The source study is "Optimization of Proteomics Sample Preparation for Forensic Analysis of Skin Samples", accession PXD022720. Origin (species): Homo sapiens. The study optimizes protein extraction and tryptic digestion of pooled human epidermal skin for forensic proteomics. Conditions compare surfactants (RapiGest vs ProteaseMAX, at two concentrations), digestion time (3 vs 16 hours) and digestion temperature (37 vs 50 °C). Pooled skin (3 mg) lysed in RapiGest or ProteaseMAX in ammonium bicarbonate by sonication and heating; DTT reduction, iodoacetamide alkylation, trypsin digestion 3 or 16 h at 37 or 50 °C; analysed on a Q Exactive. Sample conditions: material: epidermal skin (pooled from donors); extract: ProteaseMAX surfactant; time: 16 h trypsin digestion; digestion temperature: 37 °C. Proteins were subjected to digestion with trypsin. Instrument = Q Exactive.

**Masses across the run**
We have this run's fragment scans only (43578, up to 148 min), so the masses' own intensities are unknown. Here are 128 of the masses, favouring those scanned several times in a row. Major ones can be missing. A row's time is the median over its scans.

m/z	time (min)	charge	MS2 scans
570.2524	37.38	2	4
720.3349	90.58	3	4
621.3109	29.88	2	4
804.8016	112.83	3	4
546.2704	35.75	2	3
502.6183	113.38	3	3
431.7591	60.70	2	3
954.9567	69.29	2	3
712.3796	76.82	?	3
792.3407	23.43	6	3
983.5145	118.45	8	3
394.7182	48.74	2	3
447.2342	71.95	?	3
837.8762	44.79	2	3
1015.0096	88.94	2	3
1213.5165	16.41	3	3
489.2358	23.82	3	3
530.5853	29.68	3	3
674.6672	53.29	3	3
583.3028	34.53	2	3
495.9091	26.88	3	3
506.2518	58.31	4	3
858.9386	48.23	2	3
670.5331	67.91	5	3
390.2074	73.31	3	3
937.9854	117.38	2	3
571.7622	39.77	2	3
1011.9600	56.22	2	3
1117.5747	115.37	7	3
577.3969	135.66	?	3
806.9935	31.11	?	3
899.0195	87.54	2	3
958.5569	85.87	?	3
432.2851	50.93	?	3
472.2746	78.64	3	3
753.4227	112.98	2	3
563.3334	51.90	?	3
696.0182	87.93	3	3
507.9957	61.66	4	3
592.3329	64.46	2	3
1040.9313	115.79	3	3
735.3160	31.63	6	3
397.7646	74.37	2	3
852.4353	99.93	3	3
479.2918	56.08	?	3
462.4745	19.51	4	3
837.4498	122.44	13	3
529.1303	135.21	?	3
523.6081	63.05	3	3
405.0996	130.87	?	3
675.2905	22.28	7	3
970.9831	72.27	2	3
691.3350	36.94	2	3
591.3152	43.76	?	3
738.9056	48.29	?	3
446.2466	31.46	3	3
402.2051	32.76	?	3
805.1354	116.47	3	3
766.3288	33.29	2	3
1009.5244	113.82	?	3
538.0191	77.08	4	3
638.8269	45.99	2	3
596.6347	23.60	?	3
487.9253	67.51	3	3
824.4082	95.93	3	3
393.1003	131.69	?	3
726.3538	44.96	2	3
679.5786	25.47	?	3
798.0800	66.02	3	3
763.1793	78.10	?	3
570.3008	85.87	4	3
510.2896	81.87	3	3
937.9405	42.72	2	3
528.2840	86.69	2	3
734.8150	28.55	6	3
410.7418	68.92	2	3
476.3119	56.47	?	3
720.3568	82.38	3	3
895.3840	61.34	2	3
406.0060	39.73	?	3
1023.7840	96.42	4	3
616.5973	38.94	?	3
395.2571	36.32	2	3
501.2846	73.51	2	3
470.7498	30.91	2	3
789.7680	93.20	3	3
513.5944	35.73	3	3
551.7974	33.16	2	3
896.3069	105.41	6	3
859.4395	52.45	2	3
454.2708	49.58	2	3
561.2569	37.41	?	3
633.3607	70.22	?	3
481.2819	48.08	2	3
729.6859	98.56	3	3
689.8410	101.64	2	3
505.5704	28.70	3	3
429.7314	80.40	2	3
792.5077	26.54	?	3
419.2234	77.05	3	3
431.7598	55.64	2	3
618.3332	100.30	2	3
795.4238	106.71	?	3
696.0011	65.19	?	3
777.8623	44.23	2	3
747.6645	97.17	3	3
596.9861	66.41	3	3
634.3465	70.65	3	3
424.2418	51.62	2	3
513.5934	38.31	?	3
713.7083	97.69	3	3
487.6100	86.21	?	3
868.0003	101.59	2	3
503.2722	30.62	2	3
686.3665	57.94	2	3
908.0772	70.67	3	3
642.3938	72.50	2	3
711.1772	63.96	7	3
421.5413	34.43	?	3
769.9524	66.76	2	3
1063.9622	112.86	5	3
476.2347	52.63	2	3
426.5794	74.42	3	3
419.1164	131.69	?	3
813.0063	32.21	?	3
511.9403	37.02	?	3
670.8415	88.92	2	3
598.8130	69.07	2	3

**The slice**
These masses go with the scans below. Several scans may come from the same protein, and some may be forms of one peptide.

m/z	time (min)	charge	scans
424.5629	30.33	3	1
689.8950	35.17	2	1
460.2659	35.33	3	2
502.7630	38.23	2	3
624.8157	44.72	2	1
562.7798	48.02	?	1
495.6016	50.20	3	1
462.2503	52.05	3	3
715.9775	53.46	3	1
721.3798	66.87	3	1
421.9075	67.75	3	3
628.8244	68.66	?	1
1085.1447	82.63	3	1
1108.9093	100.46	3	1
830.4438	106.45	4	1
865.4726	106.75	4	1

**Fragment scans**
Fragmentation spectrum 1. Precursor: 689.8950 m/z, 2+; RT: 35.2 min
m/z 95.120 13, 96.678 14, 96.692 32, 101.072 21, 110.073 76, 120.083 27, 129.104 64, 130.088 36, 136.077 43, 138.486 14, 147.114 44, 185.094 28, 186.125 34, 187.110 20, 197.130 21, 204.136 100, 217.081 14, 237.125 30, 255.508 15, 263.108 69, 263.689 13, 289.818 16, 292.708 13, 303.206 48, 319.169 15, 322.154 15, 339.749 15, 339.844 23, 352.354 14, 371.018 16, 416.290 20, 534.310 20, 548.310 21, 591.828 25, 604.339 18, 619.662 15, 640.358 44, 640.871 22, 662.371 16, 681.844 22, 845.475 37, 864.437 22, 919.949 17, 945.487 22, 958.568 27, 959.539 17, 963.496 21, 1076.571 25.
Putative peptide: VPSHLQAETLVGK
Confidence: 99%
Ion assignments: 101.07 = Imm-Q; 110.07 = Imm-H; 129.10 = y1-H2O; 130.09 = y1-NH3; 147.11 = y1; 185.09 = internal-PS; 186.13 = y2-H2O; 187.11 = y2-NH3; 197.13 = b2; 204.14 = y2; 303.21 = y3; 322.15 = internal-PSH; 416.29 = y4; 534.31 = b5; 548.31 = y10^2; 591.83 = y11^2; 640.36 = y12^2; 662.37 = b6; 845.48 = y8; 945.49 = b9-H2O; 958.57 = y9; 963.50 = b9; 1076.57 = b10

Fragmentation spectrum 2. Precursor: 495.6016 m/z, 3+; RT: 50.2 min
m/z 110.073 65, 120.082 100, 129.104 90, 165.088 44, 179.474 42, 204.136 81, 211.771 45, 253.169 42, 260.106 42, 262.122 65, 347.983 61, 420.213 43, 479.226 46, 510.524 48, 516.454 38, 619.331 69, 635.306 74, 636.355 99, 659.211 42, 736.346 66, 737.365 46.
Putative peptide: KFFNVLTTNTDGK
Confidence: 90%
Ion assignments: 120.08 = Imm-F; 129.10 = y1-H2O; 204.14 = y2; 262.12 = internal-FN; 420.21 = y4; 619.33 = b5-NH3; 635.31 = y6; 636.36 = b5; 736.35 = y7

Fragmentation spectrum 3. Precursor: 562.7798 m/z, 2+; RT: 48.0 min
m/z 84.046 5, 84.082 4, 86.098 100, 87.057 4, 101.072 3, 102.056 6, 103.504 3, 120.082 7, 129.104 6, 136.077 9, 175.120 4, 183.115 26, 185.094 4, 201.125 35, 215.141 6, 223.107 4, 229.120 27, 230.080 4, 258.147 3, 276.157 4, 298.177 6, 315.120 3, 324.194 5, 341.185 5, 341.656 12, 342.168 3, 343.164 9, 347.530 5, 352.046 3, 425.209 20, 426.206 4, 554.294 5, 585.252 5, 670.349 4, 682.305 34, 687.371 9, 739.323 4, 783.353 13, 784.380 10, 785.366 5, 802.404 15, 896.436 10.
Putative peptide: DLLTPC[+57.0215]YSR
Confidence: 99%
Ion assignments: 86.10 = Imm-L/I; 136.08 = Imm-Y; 175.12 = y1; 201.13 = a2; 215.14 = internal-LT; 229.12 = b2; 324.19 = b3-H2O; 341.66 = y5^2; 585.25 = y4; 682.31 = y5; 783.35 = y6; 896.44 = y7

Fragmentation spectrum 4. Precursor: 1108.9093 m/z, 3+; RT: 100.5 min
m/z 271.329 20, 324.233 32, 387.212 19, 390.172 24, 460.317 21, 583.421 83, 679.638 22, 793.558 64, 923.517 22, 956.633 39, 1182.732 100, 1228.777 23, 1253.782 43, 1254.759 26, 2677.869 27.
Putative peptide: EKYEQFALYGYATTADGYAPEYPLPLIIK
Confidence: 60%
Competing matches: anything else [40%]
Ion assignments: 583.42 = y5; 793.56 = y7; 956.63 = y8; 1182.73 = y10

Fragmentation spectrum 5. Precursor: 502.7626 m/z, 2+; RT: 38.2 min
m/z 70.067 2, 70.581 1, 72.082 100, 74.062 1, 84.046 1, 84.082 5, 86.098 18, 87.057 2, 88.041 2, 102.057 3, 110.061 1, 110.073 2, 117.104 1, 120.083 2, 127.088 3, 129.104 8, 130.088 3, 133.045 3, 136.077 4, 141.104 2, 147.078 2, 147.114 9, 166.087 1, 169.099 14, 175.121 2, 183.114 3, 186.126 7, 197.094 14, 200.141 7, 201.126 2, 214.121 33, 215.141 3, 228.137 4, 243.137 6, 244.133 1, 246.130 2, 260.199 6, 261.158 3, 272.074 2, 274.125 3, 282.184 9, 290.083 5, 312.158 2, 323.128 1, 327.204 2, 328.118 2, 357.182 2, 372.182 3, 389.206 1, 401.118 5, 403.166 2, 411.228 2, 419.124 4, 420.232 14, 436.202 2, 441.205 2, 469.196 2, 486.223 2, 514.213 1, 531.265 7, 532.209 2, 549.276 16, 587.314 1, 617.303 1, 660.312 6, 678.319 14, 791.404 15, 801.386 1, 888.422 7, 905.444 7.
Putative peptide: VNLEEC[+57.0215]LK
Confidence: 99%
Ion assignments: 72.08 = Imm-V; 84.05 = Imm-E-H2O; 84.08 = Imm-K-NH3; 86.10 = Imm-L/I; 87.06 = Imm-N; 102.06 = Imm-E; 129.10 = y1-H2O; 130.09 = y1-NH3; 133.05 = Imm-C(cam); 147.11 = y1; 186.13 = a2; 197.09 = b2-NH3; 200.14 = internal-NL-CO; 214.12 = b2; 215.14 = internal-LE-CO; 228.14 = internal-NL; 243.14 = internal-LE; 246.13 = internal-C[+57.0215]L-CO; 260.20 = y2; 272.07 = internal-EC[+57.0215]-H2O; 274.13 = internal-C[+57.0215]L; 290.08 = internal-EC[+57.0215]; 327.20 = b3; 357.18 = internal-NLE; 372.18 = internal-LEE; 401.12 = internal-EEC[+57.0215]-H2O; 403.17 = internal-EC[+57.0215]L; 419.12 = internal-EEC[+57.0215]; 420.23 = y3; 486.22 = internal-NLEE; 531.27 = y4-H2O; 532.21 = internal-LEEC[+57.0215]; 549.28 = y4; 660.31 = y5-H2O; 678.32 = y5; 791.40 = y6; 888.42 = y7-NH3; 905.44 = y7

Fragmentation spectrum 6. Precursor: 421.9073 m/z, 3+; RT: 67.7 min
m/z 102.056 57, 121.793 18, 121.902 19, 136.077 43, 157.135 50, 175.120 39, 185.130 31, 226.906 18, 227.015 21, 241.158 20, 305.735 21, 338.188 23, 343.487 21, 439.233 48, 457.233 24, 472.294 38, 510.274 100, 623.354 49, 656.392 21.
Putative peptide: LALDVEIATYR
Confidence: 99%
Ion assignments: 102.06 = Imm-E; 136.08 = Imm-Y; 157.14 = a2; 175.12 = y1; 185.13 = b2; 338.19 = y2; 439.23 = y3; 457.23 = internal-LDVE; 510.27 = y4; 623.35 = y5

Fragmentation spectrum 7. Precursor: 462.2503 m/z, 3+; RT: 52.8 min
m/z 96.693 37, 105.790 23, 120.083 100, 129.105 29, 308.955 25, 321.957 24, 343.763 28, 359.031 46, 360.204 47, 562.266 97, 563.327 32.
Putative peptide: KSFSIFLSDGQR
Confidence: 90%
Ion assignments: 120.08 = Imm-F; 360.20 = y3; 562.27 = y5; 563.33 = b5

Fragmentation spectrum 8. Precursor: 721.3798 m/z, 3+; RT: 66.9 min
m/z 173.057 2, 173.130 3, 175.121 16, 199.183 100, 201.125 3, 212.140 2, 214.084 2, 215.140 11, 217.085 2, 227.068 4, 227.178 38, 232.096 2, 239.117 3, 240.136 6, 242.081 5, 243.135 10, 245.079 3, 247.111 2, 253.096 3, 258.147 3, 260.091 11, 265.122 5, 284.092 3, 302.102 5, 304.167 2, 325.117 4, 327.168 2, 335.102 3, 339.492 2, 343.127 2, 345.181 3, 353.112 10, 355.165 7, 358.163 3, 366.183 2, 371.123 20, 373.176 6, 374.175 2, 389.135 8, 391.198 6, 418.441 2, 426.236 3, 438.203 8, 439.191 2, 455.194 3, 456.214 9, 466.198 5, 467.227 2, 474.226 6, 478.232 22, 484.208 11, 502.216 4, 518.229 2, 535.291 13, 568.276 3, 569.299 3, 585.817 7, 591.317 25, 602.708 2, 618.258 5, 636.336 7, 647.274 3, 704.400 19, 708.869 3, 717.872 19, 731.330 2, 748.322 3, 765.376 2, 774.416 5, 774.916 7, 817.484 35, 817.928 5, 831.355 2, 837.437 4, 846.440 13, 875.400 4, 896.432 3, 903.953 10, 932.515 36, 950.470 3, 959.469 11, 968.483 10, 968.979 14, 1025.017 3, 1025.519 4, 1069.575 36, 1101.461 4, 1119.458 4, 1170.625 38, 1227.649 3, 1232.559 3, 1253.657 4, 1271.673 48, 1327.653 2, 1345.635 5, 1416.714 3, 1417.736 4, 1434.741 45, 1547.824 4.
Putative peptide: ILEDGSIYTTHDLILSSER
Confidence: 99%
Ion assignments: 173.06 = internal-DG; 173.13 = internal-SI-CO; 175.12 = y1; 199.18 = a2; 201.13 = internal-SI; 215.14 = internal-LE-CO; 217.09 = internal-SE; 227.07 = internal-ED-H2O; 227.18 = b2; 239.12 = internal-TH; 240.14 = internal-GSI-H2O; 242.08 = internal-DGS-H2O; 243.14 = internal-LE; 245.08 = internal-ED; 247.11 = internal-YT-H2O; 253.10 = internal-HD; 258.15 = internal-GSI; 260.09 = internal-DGS; 265.12 = internal-YT; 284.09 = internal-EDG-H2O; 302.10 = internal-EDG; 304.17 = y2; 358.16 = internal-LED; 366.18 = internal-HDL; 373.18 = internal-DGSI; 374.18 = y3-NH3; 389.14 = internal-EDGS; 391.20 = y3; 455.19 = internal-TTHD; 467.23 = internal-THDL; 478.23 = y4; 535.29 = y9^2; 585.82 = y10^2; 591.32 = y5; 636.34 = y11^2; 704.40 = y6; 708.87 = y12-H2O^2; 717.87 = y12^2; 774.42 = y13^2; 774.92 = y13^2 iso1; 817.48 = y7; 817.93 = y14^2; 837.44 = y15-H2O^2; 846.44 = y15^2; 903.95 = y16^2; 932.52 = y8; 959.47 = y17-H2O^2; 968.48 = y17^2; 968.98 = y17^2 iso1; 1025.02 = y18^2; 1025.52 = y18^2 iso1; 1069.58 = y9; 1170.63 = y10; 1253.66 = y11-H2O; 1271.67 = y11; 1345.64 = b12; 1416.71 = y12-H2O; 1434.74 = y12; 1547.82 = y13

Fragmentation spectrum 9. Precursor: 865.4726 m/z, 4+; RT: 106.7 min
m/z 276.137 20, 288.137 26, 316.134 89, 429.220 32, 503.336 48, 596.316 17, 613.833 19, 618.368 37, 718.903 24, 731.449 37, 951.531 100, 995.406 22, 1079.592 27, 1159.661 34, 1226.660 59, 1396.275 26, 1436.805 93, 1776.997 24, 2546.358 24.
Putative peptide: WELLQQMNVGTRPINLEPIFQGYIDSLKR
Confidence: 90%
Ion assignments: 276.14 = internal-FQ; 288.14 = a2; 316.13 = b2; 429.22 = b3; 503.34 = y4; 613.83 = y10^2; 618.37 = y5; 718.90 = y12^2; 731.45 = y6; 951.53 = y8; 1079.59 = y9; 1226.66 = y10; 1436.81 = y12

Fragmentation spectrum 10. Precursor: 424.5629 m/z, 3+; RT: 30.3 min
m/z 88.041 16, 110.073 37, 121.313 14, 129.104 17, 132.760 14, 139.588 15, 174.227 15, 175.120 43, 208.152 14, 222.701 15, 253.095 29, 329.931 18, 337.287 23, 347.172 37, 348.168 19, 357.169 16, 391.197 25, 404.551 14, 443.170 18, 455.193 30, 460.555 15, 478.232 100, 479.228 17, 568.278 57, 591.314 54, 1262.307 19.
Relative to scan 8, the neutral mass is about 890.45 Da lighter. Recurring here: that scan's y1, y3, y4 and y5. Moved by the same mass: that scan's b12 to 455.19 (b4 here).
Putative peptide: TTHDLILSSER
Confidence: 99%
Ion assignments: 88.04 = Imm-D; 110.07 = Imm-H; 175.12 = y1; 253.10 = internal-HD; 391.20 = y3; 455.19 = b4; 478.23 = y4; 568.28 = b5; 591.31 = y5

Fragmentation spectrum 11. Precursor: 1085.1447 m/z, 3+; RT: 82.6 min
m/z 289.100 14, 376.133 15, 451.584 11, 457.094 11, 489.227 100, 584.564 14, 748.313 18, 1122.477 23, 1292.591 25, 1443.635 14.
Putative peptide: GADTC[+57.0215]QGDSGGPLVC[+57.0215]DGALQGITSWGSDPC[+57.0215]GR with an M+2 precursor
Confidence: 60%
Competing matches: anything else [40%]
Ion assignments: 489.23 = y4; 748.31 = y7; 1122.48 = y10; 1292.59 = y12

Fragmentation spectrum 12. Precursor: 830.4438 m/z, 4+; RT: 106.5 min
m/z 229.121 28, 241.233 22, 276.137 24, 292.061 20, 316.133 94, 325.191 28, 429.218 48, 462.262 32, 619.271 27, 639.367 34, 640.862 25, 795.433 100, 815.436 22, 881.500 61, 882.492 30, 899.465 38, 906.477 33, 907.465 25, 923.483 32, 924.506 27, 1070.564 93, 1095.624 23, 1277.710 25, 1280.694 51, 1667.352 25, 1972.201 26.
Putative peptide: WELLQQM[+15.9949]NVGTRPINLEPIFQGYIDSLK
Confidence: 90%
Ion assignments: 229.12 = internal-ID; 276.14 = internal-FQ; 316.13 = b2; 325.19 = internal-PIN; 429.22 = b3; 462.26 = y4; 795.43 = y7; 1070.56 = y9; 1280.69 = y11

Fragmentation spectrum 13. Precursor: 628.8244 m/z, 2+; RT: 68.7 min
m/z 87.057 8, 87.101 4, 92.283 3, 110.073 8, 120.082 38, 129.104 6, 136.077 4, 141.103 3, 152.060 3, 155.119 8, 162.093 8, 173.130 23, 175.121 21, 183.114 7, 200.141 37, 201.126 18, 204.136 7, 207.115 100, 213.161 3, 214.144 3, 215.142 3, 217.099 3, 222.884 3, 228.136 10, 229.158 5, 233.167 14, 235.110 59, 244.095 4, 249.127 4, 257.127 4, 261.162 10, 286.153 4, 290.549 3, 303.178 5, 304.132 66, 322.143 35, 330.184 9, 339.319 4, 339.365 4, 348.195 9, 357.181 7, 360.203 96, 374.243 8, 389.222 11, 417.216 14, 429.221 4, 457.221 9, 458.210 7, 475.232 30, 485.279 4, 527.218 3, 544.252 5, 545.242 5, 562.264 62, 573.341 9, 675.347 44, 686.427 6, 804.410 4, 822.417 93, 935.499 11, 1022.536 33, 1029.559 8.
Putative peptide: SFSIFLSDGQR
Confidence: 99%
Ion assignments: 120.08 = Imm-F; 173.13 = internal-SI-CO; 175.12 = y1; 183.11 = internal-SI-H2O; 201.13 = internal-SI; 207.12 = a2; 217.10 = b2-H2O; 233.17 = internal-IF-CO; 235.11 = b2; 261.16 = internal-IF; 286.15 = y2-NH3; 303.18 = y2; 304.13 = b3-H2O; 322.14 = b3; 330.18 = internal-FSI-H2O; 348.20 = internal-FSI; 360.20 = y3; 417.22 = b4-H2O; 457.22 = y4-H2O; 475.23 = y4; 544.25 = y5-H2O; 545.24 = y5-NH3; 562.26 = y5; 675.35 = y6; 804.41 = y7-H2O; 822.42 = y7; 935.50 = y8; 1022.54 = y9
Probable second peptide in the scan: NIEDVIAQGIGK, charge 2, m/z 628.85; its peaks: 204.14 = y2; 228.14 = b2; 357.18 = b3; 374.24 = y4; 573.34 = y6; 686.43 = y7

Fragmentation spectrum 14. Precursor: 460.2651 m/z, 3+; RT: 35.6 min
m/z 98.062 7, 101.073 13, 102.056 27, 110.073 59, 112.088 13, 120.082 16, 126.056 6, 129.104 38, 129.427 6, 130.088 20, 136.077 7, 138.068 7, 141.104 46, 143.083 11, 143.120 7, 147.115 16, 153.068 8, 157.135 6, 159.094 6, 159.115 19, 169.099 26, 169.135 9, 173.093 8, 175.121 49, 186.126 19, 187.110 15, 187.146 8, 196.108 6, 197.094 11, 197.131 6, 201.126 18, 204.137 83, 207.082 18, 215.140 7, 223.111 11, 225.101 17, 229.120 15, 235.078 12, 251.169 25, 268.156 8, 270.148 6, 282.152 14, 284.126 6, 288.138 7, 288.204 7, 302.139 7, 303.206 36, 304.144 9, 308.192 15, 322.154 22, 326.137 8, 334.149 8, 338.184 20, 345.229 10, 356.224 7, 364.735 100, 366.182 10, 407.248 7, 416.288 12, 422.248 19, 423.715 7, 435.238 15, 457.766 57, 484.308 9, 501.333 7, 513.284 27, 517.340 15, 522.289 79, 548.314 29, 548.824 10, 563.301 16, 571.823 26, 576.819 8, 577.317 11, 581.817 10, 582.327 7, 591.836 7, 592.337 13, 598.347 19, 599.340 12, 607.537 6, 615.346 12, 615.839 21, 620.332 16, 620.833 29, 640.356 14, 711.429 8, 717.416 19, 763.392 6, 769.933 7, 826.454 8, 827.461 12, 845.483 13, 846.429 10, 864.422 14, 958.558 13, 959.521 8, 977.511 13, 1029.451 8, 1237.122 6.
The same neutral mass as scan 1, in a different charge state and at about the same time. Recurring here: scan 1's y2, y3, y4, y8, y9, y10^2, y11^2 and y12^2.
Putative peptide: VPSHLQAETLVGK
Confidence: 99%
Ion assignments: 101.07 = Imm-Q; 102.06 = Imm-E; 110.07 = Imm-H; 129.10 = y1-H2O; 130.09 = y1-NH3; 147.12 = y1; 169.14 = a2; 186.13 = y2-H2O; 187.11 = y2-NH3; 197.13 = b2; 204.14 = y2; 284.13 = internal-AET-H2O; 302.14 = internal-AET; 303.21 = y3; 304.14 = internal-PSH-H2O; 322.15 = internal-PSH; 338.18 = internal-SHL; 416.29 = y4; 435.24 = internal-PSHL; 517.34 = y5; 548.31 = y10^2; 563.30 = internal-PSHLQ; 591.84 = y11^2; 640.36 = y12^2; 717.42 = y7; 827.46 = y8-H2O; 845.48 = y8; 958.56 = y9

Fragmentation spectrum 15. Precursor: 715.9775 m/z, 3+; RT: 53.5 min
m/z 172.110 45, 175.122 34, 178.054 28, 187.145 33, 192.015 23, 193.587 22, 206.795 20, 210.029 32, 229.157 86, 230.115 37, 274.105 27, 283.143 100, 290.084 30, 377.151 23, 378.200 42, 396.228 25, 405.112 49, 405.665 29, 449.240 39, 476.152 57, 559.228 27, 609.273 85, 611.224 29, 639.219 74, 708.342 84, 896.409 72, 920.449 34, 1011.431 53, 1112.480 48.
Putative peptide: C[+57.0215]EDAYPGQITDGMVC[+57.0215]AGSSK
Confidence: 99%
Ion assignments: 274.11 = internal-TDG; 283.14 = internal-PGQ; 290.08 = b2; 378.20 = y4; 396.23 = internal-PGQI; 405.11 = b3; 449.24 = y5; 476.15 = b4; 609.27 = y6; 611.22 = a5; 639.22 = b5; 708.34 = y7; 896.41 = y9; 1011.43 = y10; 1112.48 = y11

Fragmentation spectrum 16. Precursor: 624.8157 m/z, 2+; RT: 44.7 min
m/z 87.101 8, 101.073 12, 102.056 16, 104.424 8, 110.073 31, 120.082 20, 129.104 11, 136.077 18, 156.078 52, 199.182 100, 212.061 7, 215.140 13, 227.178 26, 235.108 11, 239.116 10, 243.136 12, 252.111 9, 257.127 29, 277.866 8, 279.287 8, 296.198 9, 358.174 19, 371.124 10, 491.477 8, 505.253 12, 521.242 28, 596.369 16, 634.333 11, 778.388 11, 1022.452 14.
Relative to scan 8, this peptide measures about 913.50 Da lighter. The peaks in common include that scan's b2. Moved by the same mass: that scan's y9 to 156.08 (y1 here), y10 to 257.13 (y2 here), y11 to 358.17 (y3 here), y12 to 521.24 (y4 here).
Putative peptide: ILEDGSIYTTH
Confidence: 99%
Ion assignments: 102.06 = Imm-E; 110.07 = Imm-H; 136.08 = Imm-Y; 156.08 = y1; 199.18 = a2; 215.14 = internal-LE-CO; 227.18 = b2; 239.12 = y2-H2O; 243.14 = internal-LE; 257.13 = y2; 358.17 = y3; 521.24 = y4; 778.39 = y7; 1022.45 = y9

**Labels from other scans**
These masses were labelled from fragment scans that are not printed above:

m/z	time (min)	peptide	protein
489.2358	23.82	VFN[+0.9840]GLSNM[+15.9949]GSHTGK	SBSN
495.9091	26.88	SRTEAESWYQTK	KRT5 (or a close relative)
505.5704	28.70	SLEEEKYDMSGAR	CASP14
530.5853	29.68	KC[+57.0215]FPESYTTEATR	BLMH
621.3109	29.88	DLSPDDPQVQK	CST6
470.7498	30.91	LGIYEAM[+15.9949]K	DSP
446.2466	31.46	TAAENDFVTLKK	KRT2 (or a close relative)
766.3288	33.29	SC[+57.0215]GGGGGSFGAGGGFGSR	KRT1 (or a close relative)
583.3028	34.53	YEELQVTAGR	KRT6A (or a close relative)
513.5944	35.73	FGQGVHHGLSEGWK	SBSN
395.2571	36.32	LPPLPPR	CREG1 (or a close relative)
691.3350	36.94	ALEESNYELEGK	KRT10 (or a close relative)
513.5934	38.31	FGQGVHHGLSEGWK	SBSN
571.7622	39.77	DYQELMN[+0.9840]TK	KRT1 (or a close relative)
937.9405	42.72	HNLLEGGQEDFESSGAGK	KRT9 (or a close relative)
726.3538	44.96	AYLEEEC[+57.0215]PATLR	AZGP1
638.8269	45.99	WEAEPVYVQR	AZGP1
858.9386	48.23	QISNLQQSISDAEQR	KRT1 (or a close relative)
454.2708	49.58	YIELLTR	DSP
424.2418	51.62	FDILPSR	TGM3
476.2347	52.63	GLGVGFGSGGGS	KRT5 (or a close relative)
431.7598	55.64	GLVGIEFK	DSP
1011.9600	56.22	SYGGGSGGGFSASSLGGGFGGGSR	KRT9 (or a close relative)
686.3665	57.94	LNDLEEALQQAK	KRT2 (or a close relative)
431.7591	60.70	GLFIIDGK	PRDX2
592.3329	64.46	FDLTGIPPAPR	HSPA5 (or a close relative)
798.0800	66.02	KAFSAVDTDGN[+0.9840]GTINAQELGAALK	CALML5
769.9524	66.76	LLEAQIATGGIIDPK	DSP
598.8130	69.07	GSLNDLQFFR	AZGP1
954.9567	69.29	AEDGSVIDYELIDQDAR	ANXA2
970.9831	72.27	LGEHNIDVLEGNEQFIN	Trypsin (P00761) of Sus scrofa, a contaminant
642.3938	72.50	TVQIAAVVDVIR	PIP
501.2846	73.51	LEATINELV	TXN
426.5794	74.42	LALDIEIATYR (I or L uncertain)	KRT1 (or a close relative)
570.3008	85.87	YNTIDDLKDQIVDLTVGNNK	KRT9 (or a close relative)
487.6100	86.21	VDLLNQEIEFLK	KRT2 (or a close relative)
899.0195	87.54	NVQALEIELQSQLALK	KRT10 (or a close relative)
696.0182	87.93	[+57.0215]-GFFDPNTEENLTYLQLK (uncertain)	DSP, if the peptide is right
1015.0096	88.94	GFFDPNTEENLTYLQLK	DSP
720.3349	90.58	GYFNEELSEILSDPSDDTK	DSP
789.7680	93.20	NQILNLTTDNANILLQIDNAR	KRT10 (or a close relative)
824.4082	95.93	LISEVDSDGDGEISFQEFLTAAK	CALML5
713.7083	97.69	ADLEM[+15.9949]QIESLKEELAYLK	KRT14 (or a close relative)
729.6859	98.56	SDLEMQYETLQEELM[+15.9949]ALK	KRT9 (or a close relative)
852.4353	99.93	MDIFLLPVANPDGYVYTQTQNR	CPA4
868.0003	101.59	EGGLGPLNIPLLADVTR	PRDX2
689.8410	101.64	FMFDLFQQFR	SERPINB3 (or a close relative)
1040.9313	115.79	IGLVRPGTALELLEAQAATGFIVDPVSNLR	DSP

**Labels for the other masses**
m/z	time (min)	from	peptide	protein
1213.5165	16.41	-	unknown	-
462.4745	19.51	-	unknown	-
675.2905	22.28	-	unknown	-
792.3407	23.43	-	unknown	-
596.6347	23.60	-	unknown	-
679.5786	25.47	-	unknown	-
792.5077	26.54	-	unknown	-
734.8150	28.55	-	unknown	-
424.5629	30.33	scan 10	TTHDLILSSER	DSC1
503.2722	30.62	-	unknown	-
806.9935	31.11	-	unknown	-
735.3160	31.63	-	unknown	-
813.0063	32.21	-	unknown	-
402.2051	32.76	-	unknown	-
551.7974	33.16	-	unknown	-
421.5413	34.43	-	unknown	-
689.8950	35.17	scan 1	VPSHLQAETLVGK	DSC1
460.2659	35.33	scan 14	VPSHLQAETLVGK	DSC1
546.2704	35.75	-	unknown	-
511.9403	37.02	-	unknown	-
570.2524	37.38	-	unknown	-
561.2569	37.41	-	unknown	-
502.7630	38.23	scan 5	VNLEEC[+57.0215]LK	DSC1
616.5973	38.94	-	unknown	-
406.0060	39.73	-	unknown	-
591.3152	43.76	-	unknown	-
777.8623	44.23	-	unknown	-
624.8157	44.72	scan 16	ILEDGSIYTTH	DSC1
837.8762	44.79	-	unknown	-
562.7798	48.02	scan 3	DLLTPC[+57.0215]YSR	HEXB
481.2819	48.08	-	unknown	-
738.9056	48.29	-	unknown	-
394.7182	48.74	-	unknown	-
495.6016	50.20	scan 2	KFFNVLTTNTDGK	GGH
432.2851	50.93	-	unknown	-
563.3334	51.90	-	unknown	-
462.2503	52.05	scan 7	KSFSIFLSDGQR	DSC1
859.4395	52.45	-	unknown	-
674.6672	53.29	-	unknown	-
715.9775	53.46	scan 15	C[+57.0215]EDAYPGQITDGMVC[+57.0215]AGSSK	KLK8
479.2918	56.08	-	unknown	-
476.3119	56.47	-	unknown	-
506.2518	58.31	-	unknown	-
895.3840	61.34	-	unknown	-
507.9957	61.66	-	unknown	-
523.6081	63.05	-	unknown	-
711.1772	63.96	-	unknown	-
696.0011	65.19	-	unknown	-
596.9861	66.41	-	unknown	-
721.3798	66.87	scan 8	ILEDGSIYTTHDLILSSER	DSC1
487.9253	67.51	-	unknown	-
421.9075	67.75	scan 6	LALDVEIATYR	KRT2 (or a close relative)
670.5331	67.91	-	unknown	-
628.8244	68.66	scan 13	SFSIFLSDGQR	DSC1
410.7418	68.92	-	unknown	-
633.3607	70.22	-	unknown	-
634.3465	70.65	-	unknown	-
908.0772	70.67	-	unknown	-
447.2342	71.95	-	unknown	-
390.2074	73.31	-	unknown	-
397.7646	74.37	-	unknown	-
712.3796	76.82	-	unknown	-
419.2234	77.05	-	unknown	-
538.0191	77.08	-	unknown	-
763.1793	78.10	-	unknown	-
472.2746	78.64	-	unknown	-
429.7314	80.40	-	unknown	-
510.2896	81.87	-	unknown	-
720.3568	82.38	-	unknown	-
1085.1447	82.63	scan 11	GADTC[+57.0215]QGDSGGPLVC[+57.0215]DGALQGITSWGSDPC[+57.0215]GR with an M+2 precursor (uncertain)	KLK8, if the peptide is right
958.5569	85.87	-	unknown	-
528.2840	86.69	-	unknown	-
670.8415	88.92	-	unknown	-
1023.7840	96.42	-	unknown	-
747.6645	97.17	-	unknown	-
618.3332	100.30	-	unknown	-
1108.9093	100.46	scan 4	EKYEQFALYGYATTADGYAPEYPLPLIIK (uncertain)	DSC1, if the peptide is right
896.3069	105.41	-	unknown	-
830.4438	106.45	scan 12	WELLQQM[+15.9949]NVGTRPINLEPIFQGYIDSLK	KRT2 (or a close relative)
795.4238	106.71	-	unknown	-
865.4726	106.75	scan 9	WELLQQMNVGTRPINLEPIFQGYIDSLKR	KRT2 (or a close relative)
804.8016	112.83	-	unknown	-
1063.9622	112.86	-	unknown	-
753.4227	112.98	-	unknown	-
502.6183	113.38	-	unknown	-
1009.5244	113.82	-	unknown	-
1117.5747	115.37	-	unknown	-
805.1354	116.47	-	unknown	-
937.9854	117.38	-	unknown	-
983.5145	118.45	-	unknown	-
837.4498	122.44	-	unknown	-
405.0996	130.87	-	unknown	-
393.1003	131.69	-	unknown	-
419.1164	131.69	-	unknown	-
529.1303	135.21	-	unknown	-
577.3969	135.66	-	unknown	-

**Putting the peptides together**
- Scans 1, 5, 7, 8, 10, 13, 14 and 16: 7 peptides of Desmocollin-1 (DSC1, Q08554). These scans cover residues 37-57 and 71-101 of its 894 residues. Scan 4 may belong here too.
- Scans 6, 9 and 12: 3 peptides of Keratin, type II cytoskeletal 2 epidermal (KRT2, P35908). These scans cover residues 210-238 and 471-481 of its 639 residues. 1 of the peptides could also come from a close relative.